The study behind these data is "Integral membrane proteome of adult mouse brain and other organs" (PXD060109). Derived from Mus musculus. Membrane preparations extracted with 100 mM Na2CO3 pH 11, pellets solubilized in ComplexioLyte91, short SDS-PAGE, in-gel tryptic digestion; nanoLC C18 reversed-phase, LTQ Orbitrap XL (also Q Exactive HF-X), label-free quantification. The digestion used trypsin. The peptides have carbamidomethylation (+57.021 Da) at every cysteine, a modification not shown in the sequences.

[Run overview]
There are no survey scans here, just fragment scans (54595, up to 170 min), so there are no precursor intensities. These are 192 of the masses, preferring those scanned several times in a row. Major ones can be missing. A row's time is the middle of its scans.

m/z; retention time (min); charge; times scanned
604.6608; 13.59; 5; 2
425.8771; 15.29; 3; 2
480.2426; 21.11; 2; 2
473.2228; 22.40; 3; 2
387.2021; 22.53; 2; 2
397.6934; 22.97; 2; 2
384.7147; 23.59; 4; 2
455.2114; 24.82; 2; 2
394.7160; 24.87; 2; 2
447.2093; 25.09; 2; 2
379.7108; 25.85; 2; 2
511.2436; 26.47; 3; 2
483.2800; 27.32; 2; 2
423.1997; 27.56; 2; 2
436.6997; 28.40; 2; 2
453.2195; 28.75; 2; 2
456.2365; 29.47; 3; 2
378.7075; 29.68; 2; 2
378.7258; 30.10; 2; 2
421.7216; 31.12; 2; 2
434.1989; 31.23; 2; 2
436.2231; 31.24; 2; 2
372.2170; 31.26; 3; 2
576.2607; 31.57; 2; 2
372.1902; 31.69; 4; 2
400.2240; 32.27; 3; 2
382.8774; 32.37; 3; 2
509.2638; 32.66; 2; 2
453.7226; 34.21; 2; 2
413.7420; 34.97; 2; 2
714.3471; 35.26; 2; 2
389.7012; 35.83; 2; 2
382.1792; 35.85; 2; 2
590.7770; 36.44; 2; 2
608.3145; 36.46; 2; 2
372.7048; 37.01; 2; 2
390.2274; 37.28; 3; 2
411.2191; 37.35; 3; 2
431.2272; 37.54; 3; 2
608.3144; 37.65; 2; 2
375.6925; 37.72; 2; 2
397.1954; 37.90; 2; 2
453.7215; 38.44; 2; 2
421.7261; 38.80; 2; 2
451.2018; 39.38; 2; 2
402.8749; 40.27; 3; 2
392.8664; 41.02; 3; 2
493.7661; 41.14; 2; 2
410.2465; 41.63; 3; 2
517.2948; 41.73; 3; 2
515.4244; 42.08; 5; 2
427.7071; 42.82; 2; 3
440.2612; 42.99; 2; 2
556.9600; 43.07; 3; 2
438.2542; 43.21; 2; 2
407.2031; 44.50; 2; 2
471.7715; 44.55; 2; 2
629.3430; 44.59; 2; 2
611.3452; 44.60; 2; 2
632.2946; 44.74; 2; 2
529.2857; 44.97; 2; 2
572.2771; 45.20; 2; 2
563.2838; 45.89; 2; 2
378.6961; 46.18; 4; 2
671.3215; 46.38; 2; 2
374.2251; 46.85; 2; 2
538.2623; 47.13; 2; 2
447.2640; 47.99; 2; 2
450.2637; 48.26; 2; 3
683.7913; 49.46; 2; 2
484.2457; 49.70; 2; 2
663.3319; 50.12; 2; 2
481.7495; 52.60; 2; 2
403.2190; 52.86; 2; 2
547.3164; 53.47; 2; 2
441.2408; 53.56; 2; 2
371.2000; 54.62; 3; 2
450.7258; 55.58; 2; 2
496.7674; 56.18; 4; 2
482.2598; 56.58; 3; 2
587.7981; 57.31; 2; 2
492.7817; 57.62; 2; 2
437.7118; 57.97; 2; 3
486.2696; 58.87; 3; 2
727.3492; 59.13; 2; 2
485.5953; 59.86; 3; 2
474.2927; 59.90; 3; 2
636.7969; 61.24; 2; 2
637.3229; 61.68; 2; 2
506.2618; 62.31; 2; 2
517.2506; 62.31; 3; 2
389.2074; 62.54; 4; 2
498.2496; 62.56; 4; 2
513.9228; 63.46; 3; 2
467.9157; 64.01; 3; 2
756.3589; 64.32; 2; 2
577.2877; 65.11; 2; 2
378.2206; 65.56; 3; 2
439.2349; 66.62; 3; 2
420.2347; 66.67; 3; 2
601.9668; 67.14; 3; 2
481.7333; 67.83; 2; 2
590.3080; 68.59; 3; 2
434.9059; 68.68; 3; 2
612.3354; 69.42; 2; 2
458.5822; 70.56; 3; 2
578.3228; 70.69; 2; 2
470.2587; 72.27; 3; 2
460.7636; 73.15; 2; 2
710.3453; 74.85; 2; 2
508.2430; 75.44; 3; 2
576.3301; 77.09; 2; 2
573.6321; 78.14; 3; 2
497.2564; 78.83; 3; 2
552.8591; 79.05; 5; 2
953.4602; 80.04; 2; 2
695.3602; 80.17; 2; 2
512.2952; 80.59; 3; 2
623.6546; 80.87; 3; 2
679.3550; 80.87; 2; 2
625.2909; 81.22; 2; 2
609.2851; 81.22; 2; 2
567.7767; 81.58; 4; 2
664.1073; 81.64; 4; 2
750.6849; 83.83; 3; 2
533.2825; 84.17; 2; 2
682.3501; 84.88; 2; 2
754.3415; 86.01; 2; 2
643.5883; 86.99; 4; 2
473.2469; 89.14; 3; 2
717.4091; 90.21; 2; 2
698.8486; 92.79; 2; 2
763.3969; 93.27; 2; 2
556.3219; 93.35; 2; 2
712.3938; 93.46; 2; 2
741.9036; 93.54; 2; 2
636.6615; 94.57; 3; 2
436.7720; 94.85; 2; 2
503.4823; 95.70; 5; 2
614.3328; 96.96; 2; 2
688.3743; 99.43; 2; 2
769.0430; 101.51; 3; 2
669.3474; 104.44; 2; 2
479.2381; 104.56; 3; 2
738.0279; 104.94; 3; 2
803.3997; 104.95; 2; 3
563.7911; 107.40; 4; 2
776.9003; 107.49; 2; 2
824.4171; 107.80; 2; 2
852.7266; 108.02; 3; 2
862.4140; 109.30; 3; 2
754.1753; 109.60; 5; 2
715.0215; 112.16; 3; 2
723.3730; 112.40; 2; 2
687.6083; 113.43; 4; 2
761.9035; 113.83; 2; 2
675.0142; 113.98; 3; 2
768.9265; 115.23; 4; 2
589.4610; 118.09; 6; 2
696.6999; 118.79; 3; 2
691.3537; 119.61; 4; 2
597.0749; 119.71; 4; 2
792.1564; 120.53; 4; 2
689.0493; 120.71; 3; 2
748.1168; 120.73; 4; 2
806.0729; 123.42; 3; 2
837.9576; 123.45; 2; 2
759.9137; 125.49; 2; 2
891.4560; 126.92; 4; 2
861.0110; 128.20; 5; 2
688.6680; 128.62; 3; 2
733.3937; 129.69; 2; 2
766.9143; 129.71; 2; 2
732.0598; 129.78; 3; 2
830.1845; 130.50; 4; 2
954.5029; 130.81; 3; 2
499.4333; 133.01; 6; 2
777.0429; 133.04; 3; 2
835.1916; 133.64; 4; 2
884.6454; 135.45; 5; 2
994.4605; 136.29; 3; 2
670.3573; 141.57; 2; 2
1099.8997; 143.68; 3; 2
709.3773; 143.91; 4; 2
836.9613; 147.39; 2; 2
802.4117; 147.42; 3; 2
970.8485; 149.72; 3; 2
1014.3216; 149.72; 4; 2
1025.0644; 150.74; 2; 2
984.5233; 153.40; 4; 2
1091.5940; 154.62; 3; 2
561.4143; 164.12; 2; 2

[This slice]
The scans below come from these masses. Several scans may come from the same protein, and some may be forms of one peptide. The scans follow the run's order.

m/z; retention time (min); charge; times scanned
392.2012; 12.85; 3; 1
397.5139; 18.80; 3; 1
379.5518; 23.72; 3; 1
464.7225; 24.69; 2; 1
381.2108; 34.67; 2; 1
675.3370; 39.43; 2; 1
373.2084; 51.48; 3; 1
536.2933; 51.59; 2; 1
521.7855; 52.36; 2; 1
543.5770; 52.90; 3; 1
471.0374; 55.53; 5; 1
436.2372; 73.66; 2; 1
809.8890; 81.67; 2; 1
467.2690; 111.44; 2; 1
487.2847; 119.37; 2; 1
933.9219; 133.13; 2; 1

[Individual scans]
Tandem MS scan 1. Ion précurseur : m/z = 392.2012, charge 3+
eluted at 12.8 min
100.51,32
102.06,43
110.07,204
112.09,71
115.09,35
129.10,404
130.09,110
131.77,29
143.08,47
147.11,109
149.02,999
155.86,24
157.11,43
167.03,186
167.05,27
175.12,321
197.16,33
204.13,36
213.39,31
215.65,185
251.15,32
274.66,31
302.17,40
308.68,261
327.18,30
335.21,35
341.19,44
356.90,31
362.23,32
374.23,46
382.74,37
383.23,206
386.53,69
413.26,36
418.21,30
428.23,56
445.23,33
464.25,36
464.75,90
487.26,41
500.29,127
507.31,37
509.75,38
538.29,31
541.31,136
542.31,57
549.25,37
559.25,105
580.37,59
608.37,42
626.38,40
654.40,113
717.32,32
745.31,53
Rank 1: REASDGEVRR [very likely, 95%]
Assigned peaks:
mz,ion
175.12,y1
215.65,y3++
308.68,y5++
445.23,y8++
509.75,y9++
559.25,b5
745.31,b7
157.11,y1-H2O
413.26,y3-NH3
541.31,y4-H2O
542.31,y4-NH3
386.53,precursor-NH3+++
102.06,E immonium
112.09,R-NH3 immonium

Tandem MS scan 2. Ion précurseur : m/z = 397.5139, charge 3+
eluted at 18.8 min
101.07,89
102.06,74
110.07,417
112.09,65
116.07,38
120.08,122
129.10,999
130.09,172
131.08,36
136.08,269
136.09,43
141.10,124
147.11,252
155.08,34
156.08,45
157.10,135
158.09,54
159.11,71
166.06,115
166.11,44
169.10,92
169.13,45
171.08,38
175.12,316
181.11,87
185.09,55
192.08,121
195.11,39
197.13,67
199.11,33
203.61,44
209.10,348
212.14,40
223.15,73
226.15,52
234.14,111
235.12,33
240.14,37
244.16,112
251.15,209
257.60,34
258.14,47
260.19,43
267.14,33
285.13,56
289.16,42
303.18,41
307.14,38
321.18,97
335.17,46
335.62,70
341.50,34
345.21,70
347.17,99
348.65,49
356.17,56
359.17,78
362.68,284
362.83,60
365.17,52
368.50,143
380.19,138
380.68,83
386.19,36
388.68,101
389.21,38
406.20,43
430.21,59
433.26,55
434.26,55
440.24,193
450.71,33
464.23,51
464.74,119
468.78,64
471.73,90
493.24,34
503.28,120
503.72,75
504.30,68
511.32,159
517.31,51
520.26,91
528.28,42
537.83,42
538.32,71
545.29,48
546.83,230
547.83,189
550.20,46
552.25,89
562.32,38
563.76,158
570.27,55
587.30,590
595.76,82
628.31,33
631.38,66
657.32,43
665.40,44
Rank 1: SPM(+15.99)CHQLSSK [near certain, 99%]
Assigned peaks:
mz,ion
147.11,y1
234.14,y2
321.18,y3
434.26,y4
562.32,y5
430.21,y7++
503.72,y8++
552.25,y9++
368.50,y9+++
185.09,b2
129.10,y1-H2O
130.09,y1-NH3
545.29,y5-NH3
471.73,y8-CH4SO++
157.10,a2
595.76,precursor++
101.07,Q immonium
110.07,H immonium

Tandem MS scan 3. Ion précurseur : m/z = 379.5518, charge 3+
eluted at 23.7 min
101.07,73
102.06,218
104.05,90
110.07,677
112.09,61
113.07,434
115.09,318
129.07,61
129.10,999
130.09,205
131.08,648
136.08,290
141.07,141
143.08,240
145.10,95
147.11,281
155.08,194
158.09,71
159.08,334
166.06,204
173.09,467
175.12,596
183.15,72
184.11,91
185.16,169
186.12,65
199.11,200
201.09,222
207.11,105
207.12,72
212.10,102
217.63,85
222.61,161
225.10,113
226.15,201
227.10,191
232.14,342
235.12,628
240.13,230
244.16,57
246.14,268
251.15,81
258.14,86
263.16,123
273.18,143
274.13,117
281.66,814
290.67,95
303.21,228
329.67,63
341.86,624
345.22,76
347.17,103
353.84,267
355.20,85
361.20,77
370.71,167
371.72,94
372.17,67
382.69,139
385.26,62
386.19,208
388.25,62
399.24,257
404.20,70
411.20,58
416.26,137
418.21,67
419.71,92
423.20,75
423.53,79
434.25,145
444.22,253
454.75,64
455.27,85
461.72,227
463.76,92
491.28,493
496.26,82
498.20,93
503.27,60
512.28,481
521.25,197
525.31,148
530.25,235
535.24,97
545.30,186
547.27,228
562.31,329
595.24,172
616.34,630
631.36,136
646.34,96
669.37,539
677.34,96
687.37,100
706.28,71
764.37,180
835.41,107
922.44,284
Rank 1: LPEKPKPN(+0.98)GR [near certain, 98%]
Assigned peaks:
mz,ion
175.12,y1
232.14,y2
347.17,y3
444.22,y4
222.61,y4++
669.37,y6
399.24,y7++
463.76,y8++
512.28,y9++
341.86,y9+++
158.09,y1-NH3
454.75,y8-H2O++
183.15,a2
102.06,E immonium
112.09,R-NH3 immonium

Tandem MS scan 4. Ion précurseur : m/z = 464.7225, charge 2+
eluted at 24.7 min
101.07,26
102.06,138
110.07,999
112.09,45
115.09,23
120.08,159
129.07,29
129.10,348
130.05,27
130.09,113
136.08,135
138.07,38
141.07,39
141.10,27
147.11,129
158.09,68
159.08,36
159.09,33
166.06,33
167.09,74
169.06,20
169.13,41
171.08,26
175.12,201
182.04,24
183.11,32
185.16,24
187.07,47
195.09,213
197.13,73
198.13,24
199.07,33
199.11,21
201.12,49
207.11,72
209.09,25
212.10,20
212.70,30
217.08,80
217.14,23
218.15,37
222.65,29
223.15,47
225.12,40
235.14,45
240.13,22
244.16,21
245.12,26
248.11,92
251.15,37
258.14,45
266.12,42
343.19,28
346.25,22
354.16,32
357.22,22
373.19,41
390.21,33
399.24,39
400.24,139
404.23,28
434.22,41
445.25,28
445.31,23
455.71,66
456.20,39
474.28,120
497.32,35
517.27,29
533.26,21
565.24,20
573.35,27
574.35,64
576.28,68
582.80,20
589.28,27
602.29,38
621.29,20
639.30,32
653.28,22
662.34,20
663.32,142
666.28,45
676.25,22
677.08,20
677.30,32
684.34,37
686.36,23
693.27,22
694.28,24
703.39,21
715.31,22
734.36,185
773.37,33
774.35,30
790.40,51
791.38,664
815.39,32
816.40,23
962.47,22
Rank 1: HGASWGASR [near certain, 99%]
Assigned peaks:
mz,ion
175.12,y1
390.21,y4
576.28,y5
663.32,y6
734.36,y7
791.38,y8
195.09,b2
266.12,b3
158.09,y1-NH3
245.12,y2-NH3
373.19,y4-NH3
773.37,y8-H2O
774.35,y8-NH3
248.11,b3-H2O
167.09,a2
455.71,precursor-H2O++
101.07,int. GA-CO
129.07,int. GA
141.07,int. AS-H2O
159.08,int. AS
110.07,H immonium
112.09,R-NH3 immonium
159.09,W immonium

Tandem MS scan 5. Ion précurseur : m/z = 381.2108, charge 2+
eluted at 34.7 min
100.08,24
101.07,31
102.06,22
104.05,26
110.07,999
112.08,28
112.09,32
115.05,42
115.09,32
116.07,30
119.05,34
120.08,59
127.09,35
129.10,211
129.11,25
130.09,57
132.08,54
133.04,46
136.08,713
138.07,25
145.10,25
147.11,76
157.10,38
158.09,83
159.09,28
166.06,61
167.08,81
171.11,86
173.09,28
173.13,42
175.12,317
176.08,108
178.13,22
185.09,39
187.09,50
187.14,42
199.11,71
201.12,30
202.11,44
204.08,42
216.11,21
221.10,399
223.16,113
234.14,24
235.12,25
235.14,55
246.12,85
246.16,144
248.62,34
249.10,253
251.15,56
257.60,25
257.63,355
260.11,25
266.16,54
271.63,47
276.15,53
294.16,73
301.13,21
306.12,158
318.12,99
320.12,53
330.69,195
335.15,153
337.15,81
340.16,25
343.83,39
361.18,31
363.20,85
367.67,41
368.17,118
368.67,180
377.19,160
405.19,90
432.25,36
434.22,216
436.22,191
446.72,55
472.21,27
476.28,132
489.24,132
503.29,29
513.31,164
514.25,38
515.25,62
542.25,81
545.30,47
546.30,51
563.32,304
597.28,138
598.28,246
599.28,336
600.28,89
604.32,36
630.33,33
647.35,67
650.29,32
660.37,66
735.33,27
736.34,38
Rank 1: TPSLTSR [very likely, 90%]
Assigned peaks:
mz,ion
175.12,y1
363.20,y3
476.28,y4
563.32,y5
660.37,y6
330.69,y6++
199.11,b2
158.09,y1-NH3
545.30,y5-H2O
171.11,a2
112.09,R-NH3 immonium
129.11,R immonium

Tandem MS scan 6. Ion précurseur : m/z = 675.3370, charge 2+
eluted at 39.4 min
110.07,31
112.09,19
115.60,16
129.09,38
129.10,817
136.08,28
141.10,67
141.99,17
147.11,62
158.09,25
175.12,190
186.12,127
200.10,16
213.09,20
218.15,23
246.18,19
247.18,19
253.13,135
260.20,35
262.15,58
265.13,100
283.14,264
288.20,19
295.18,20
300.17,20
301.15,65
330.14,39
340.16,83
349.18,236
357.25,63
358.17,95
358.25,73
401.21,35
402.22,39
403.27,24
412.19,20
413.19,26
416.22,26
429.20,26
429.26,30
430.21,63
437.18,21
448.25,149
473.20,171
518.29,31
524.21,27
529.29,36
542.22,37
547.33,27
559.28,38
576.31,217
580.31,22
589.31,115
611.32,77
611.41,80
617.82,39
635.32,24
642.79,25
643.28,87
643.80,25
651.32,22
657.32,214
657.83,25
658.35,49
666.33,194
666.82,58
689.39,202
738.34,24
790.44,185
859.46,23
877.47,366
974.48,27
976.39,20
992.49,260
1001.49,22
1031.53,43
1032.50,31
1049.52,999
Rank 1: (+27.99)-SGKGDSTLQVSSR [very likely, 85%]
Assigned peaks:
mz,ion
175.12,y1
262.15,y2
349.18,y3
448.25,y4
576.31,y5
689.39,y6
790.44,y7
877.47,y8
992.49,y9
1049.52,y10
589.31,y11++
617.82,y12++
301.15,b3
358.17,b4
473.20,b5
1001.49,b10
158.09,y1-NH3
559.28,y5-NH3
859.46,y8-H2O
974.48,y9-H2O
1032.50,y10-NH3
580.31,y11-H2O++
283.14,b3-H2O
340.16,b4-H2O
542.22,b6-H2O
666.33,precursor-H2O++
666.82,precursor-NH3++
186.12,int. GK
112.09,R-NH3 immonium

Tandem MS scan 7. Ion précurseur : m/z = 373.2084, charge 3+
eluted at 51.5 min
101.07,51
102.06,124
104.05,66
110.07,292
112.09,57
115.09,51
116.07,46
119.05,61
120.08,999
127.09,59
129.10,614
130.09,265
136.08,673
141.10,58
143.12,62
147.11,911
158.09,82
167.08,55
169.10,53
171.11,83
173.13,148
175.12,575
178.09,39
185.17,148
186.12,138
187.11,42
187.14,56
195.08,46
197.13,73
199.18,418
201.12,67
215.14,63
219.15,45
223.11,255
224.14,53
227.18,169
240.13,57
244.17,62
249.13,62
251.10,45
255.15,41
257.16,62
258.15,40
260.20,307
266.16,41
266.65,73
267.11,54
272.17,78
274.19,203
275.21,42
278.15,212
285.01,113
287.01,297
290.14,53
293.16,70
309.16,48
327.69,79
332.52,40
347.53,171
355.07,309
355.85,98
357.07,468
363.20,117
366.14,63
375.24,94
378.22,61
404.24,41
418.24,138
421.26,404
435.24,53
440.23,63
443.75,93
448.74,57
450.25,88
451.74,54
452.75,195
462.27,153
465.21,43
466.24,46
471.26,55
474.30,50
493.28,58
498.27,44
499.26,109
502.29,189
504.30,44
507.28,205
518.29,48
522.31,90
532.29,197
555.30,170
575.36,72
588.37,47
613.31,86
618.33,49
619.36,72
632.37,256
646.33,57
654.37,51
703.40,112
Rank 1: NVREPTFVR [near certain, 99%]
Assigned peaks:
mz,ion
175.12,y1
274.19,y2
421.26,y3
522.31,y4
619.36,y5
452.75,y7++
502.29,y8++
499.26,b4
158.09,y1-NH3
257.16,y2-NH3
504.30,y4-H2O
443.75,y7-H2O++
493.28,y8-H2O++
290.14,b5-NH3++
186.12,a2
471.26,a4
102.06,E immonium
112.09,R-NH3 immonium
120.08,F immonium

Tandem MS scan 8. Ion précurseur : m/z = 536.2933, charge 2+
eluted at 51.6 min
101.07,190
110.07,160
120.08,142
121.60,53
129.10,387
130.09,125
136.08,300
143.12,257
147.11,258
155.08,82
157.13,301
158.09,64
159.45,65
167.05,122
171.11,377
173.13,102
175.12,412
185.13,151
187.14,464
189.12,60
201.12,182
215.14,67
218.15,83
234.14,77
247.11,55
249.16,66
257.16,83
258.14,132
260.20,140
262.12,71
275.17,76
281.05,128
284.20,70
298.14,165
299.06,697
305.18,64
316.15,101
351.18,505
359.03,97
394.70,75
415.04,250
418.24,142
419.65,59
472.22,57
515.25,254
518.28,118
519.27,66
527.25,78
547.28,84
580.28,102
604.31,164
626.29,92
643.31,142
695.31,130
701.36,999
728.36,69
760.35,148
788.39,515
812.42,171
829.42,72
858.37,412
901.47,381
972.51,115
Rank 1: VALSPGEGVSR [near certain, 99%]
Assigned peaks:
mz,ion
175.12,y1
418.24,y4
547.28,y5
604.31,y6
701.36,y7
351.18,y7++
788.39,y8
394.70,y8++
901.47,y9
972.51,y10
171.11,b2
284.20,b3
158.09,y1-NH3
143.12,a2

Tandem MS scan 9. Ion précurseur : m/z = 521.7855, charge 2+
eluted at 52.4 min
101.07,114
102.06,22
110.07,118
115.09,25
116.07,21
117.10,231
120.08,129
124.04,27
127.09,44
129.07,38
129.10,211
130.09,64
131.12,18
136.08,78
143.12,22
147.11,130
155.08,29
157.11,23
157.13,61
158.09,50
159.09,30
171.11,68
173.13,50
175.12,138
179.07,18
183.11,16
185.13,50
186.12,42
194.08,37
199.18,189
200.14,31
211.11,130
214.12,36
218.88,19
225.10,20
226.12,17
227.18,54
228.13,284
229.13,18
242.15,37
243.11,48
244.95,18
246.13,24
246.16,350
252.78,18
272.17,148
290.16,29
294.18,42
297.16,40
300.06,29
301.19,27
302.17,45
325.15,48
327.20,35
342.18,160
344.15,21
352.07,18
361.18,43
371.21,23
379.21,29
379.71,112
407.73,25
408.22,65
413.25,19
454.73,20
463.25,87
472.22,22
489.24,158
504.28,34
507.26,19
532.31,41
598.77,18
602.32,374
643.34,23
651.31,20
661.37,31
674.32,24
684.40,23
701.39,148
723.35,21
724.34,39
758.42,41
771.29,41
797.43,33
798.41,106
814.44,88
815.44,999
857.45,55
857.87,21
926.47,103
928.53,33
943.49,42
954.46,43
Rank 1: VQNVLQDAR [near certain, 99%]
Assigned peaks:
mz,ion
175.12,y1
246.16,y2
361.18,y3
489.24,y4
602.32,y5
701.39,y6
815.44,y7
408.22,y7++
943.49,y8
228.13,b2
342.18,b3
157.11,y1-H2O
158.09,y1-NH3
229.13,y2-NH3
344.15,y3-NH3
472.22,y4-NH3
798.41,y7-NH3
926.47,y8-NH3
463.25,y8-H2O++
211.11,b2-NH3
325.15,b3-NH3
200.14,a2
186.12,int. NV-CO
214.12,int. NV
242.15,int. LQ
243.11,int. QN
327.20,int. NVL
101.07,Q immonium

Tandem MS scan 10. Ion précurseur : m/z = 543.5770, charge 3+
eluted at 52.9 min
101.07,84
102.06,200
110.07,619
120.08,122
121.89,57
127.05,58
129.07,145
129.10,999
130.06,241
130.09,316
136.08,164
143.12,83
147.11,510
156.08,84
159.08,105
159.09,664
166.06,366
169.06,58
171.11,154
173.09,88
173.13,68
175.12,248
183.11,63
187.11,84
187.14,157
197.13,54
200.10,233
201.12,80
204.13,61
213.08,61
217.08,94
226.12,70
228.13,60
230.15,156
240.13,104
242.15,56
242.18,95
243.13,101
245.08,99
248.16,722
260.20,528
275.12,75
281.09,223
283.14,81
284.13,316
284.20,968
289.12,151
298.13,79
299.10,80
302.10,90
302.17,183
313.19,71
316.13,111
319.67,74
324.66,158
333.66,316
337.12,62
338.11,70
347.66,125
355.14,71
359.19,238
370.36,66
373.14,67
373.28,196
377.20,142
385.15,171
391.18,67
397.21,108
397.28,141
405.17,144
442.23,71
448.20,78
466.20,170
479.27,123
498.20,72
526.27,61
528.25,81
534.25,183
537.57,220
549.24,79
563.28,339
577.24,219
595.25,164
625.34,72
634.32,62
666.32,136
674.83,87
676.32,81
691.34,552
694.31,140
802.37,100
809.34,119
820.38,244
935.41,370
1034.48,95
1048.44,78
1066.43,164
Rank 1: (+27.99)-HDGKEVDEGAWETK [very likely, 85%]
Assigned peaks:
mz,ion
147.11,y1
248.16,y2
377.20,y3
563.28,y4
634.32,y5
691.34,y6
820.38,y7
935.41,y8
1034.48,y9
166.06,b1
281.09,b2
338.11,b3
466.20,b4
595.25,b5
298.13,b5++
694.31,b6
347.66,b6++
809.34,b7
405.17,b7++
498.20,b9++
1066.43,b10
129.10,y1-H2O
130.09,y1-NH3
230.15,y2-H2O
359.19,y3-H2O
802.37,y7-H2O
666.32,y12-NH3++
448.20,b4-H2O
577.24,b5-H2O
289.12,b5-H2O++
1048.44,b10-H2O
537.57,precursor-H2O+++
101.07,int. GA-CO
129.07,int. GA
217.08,int. DE-CO
245.08,int. DE
302.10,int. DEG
316.13,int. WE
373.14,int. DEGA
102.06,E immonium
110.07,H immonium
159.09,W immonium

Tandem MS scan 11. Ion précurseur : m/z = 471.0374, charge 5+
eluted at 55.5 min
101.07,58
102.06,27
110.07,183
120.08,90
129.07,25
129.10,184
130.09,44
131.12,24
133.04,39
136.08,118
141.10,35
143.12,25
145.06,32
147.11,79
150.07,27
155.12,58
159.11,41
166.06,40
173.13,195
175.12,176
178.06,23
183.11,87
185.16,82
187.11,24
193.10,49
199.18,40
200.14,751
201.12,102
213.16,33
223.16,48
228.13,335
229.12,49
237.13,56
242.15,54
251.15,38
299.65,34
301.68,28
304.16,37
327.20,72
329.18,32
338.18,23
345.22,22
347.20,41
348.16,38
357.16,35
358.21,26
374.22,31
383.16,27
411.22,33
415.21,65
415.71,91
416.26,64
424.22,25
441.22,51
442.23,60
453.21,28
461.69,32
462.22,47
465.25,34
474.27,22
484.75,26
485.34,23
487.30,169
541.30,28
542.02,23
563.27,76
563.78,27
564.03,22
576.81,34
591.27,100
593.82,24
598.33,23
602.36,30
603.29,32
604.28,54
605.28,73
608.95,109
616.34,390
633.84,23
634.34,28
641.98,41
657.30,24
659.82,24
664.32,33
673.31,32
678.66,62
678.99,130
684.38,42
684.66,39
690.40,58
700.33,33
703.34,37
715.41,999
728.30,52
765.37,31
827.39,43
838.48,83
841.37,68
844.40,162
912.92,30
Rank 1: VSLQVHPDRVEEDQKEDATR [very likely, 90%]
Assigned peaks:
mz,ion
175.12,y1
347.20,y3
591.27,y5
424.22,y7++
844.40,y14++
563.27,y14+++
912.92,y15++
608.95,y15+++
641.98,y16+++
684.66,y17+++
187.11,b2
415.21,y7-H2O++
415.71,y7-NH3++
411.22,b4-NH3
159.11,a2
101.07,Q immonium
102.06,E immonium
110.07,H immonium

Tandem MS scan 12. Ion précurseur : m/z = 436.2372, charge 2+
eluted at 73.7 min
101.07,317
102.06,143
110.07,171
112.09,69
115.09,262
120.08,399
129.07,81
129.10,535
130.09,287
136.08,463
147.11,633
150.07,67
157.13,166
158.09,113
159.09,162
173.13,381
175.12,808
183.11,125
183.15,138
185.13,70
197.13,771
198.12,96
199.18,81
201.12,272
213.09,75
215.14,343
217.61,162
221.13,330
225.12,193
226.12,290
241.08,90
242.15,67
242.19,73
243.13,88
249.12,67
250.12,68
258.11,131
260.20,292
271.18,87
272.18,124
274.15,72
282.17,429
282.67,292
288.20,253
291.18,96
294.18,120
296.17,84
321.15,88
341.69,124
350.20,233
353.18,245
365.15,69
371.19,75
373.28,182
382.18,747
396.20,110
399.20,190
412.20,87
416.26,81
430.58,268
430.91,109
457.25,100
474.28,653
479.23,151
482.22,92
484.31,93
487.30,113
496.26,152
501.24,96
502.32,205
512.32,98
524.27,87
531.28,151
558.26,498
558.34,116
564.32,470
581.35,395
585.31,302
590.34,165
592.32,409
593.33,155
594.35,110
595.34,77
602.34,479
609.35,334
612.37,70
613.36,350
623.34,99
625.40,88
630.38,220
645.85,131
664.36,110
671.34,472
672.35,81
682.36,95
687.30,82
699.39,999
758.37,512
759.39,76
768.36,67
Rank 1: LSLGYYR [near certain, 98%]
Assigned peaks:
mz,ion
175.12,y1
501.24,y3
558.26,y4
671.34,y5
758.37,y6
201.12,b2
158.09,y1-NH3
321.15,y2-NH3
183.11,b2-H2O
173.13,a2
112.09,R-NH3 immonium
136.08,Y immonium

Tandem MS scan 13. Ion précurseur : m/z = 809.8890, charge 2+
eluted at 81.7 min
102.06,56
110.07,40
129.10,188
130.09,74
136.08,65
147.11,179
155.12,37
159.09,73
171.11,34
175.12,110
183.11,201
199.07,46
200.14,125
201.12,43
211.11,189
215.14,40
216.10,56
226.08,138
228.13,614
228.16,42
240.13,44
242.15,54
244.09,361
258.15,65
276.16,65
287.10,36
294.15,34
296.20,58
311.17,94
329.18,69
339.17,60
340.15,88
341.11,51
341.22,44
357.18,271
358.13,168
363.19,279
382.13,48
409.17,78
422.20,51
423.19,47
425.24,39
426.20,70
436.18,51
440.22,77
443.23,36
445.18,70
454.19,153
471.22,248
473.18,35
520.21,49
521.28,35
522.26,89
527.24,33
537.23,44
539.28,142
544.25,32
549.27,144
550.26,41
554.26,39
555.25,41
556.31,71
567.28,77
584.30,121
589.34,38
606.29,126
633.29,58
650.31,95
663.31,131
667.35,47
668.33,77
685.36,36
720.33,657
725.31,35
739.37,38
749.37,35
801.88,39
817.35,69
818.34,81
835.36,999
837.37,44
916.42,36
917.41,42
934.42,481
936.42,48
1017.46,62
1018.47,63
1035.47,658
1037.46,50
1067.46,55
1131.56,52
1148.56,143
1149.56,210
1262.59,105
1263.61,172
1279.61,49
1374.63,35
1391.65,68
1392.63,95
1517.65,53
Rank 1: LNENLTVN(+0.98)GGGWSEK [near certain, 99%]
Assigned peaks:
mz,ion
147.11,y1
276.16,y2
363.19,y3
549.27,y4
606.29,y5
663.31,y6
720.33,y7
835.36,y8
934.42,y9
1035.47,y10
1148.56,y11
1262.59,y12
1391.65,y13
228.13,b2
357.18,b3
471.22,b4
584.30,b5
685.36,b6
129.10,y1-H2O
130.09,y1-NH3
258.15,y2-H2O
817.35,y8-H2O
818.34,y8-NH3
916.42,y9-H2O
1017.46,y10-H2O
1374.63,y13-NH3
211.11,b2-NH3
339.17,b3-H2O
340.15,b3-NH3
454.19,b4-NH3
567.28,b5-NH3
667.35,b6-H2O
668.33,b6-NH3
200.14,a2
329.18,a3
443.23,a4
556.31,a5
183.11,int. TV-H2O
201.12,int. TV
215.14,int. LT
216.10,int. NE-CO
226.08,int. NE-H2O
244.09,int. NE
287.10,int. N(+0.98)GGG
358.13,int. NEN
102.06,E immonium
159.09,W immonium
917.41,y9-H2O M+1
1018.47,y10-H2O M+1

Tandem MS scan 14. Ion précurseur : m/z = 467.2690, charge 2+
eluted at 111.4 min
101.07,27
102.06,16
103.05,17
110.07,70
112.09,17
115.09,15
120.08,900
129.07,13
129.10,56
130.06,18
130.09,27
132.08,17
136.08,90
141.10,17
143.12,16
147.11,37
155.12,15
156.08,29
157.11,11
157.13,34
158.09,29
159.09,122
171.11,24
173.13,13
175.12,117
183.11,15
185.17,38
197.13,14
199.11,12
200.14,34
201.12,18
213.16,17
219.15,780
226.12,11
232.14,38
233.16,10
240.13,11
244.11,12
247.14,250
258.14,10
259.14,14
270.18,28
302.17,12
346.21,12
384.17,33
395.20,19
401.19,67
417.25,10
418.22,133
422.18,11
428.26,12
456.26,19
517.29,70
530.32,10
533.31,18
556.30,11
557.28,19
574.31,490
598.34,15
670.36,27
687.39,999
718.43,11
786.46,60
Rank 1: FVLGVWGR [near certain, 99%]
Assigned peaks:
mz,ion
175.12,y1
232.14,y2
418.22,y3
517.29,y4
259.14,y4++
574.31,y5
687.39,y6
786.46,y7
247.14,b2
417.25,b4
157.11,y1-H2O
158.09,y1-NH3
401.19,y3-NH3
557.28,y5-NH3
670.36,y6-NH3
219.15,a2
143.12,int. LG-CO
171.11,int. LG
185.17,int. VL-CO
213.16,int. VL
244.11,int. WG
270.18,int. VLG
456.26,int. LGVW
112.09,R-NH3 immonium
120.08,F immonium
159.09,W immonium

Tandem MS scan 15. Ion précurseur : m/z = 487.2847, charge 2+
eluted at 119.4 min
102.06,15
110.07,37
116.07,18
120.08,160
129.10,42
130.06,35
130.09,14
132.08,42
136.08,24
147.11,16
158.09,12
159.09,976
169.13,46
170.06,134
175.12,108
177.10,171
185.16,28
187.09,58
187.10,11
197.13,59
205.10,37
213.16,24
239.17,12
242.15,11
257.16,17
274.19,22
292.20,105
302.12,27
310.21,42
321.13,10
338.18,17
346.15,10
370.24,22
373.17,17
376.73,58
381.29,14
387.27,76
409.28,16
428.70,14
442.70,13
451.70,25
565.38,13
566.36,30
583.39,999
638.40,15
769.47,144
Rank 1: GFWPVLVR [near certain, 99%]
Assigned peaks:
mz,ion
175.12,y1
274.19,y2
387.27,y3
583.39,y5
292.20,y5++
769.47,y6
205.10,b2
158.09,y1-NH3
257.16,y2-NH3
370.24,y3-NH3
566.36,y5-NH3
376.73,y6-NH3++
187.09,b2-H2O
373.17,b3-H2O
177.10,a2
169.13,int. PV-CO
185.16,int. VL-CO
197.13,int. PV
213.16,int. VL
310.21,int. PVL
409.28,int. PVLV
120.08,F immonium
159.09,W immonium

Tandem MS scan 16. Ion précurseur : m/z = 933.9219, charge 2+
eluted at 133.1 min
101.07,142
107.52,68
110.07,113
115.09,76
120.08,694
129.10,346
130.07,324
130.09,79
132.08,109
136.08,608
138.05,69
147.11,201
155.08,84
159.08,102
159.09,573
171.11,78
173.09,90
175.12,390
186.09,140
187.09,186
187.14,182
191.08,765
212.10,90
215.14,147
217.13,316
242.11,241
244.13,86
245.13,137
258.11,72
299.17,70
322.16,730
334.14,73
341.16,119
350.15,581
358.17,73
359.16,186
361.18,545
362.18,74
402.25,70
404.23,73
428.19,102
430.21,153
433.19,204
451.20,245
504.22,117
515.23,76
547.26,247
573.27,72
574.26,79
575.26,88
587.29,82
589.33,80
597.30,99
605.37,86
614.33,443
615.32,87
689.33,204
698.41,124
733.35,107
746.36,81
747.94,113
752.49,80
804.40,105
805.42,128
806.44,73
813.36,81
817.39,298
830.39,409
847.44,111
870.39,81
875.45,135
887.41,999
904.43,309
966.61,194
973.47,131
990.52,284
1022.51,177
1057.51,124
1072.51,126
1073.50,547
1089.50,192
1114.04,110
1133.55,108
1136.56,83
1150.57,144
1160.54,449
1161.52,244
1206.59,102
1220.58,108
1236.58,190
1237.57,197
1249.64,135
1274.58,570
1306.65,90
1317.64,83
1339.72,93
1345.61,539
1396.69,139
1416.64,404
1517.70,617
Rank 1: YWTAANSWGPWWGER [near certain, 99%]
Assigned peaks:
mz,ion
175.12,y1
361.18,y3
547.26,y4
733.35,y5
830.39,y6
887.41,y7
1073.50,y8
1160.54,y9
1274.58,y10
1345.61,y11
1416.64,y12
1517.70,y13
350.15,b2
451.20,b3
813.36,y6-NH3
870.39,y7-NH3
433.19,b3-H2O
504.22,b4-H2O
575.26,b5-H2O
322.16,a2
155.08,int. GP
173.09,int. TA
186.09,int. AN
244.13,int. TAA
358.17,int. TAAN
430.21,int. WTAA
136.08,Y immonium
159.09,W immonium
Likely also present: SGPFGQIFRPDNFVFGQSGAGNNWAK (3+), giving y1 147.11, b3 242.11, y3 404.23, b6 574.26, y6 689.33, y8 817.39, y9 904.43, b9 990.52, y12 1236.58

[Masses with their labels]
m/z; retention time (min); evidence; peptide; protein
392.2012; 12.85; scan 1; REASDGEVRR; Dnajc9
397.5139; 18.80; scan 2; SPM(+15.99)CHQLSSK; Dgkz
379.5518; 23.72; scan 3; LPEKPKPN(+0.98)GR; Mtdh
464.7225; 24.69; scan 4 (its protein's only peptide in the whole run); HGASWGASR; Cdc42ep1 (rests on one peptide)
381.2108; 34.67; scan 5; TPSLTSR; Dennd1c
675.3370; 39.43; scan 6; (+27.99)-SGKGDSTLQVSSR; Mtdh
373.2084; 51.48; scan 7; NVREPTFVR; Dgkz
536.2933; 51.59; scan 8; VALSPGEGVSR; Dennd1c
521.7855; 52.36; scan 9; VQNVLQDAR; Slc25a53
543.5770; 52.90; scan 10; (+27.99)-HDGKEVDEGAWETK; Mtdh
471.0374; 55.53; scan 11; VSLQVHPDRVEEDQKEDATR; Dnajc9
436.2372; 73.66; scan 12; LSLGYYR; Slc25a53
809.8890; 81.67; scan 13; LNENLTVN(+0.98)GGGWSEK; Mtdh
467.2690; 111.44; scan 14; FVLGVWGR; Tinagl1
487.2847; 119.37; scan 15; GFWPVLVR; Slc25a53
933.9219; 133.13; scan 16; YWTAANSWGPWWGER; Tinagl1

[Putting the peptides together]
- Scans 1 and 11: 2 peptides of DnaJ homolog subfamily C member 9 (Dnajc9, Q91WN1). These scans cover residues 24-33 and 38-57 of its 259 residues.
- Scans 2 and 7: 2 peptides of Diacylglycerol kinase zeta (Dgkz, Q80UP3). These scans cover residues 164-172 and 706-715 of its 929 residues.
- Scans 3, 6, 10 and 13: 4 peptides of Protein LYRIC (Mtdh, Q80WJ7). These scans cover residues 121-130, 181-194 and 261-288 of its 579 residues.
- Scans 5 and 8: 2 peptides of DENN domain-containing protein 1C (Dennd1c, Q8CFK6). These scans cover residues 320-330 and 495-501 of its 786 residues.
- Scans 9, 12 and 15: 3 peptides of Solute carrier family 25, member 53 (Slc25a53, A2AF28). These scans cover residues 178-186 and 210-224 of its 346 residues.
- Scans 14 and 16: 2 peptides of Tubulointerstitial nephritis antigen-like (Tinagl1, Q99JR5). These scans cover residues 419-433 and 450-457 of its 466 residues.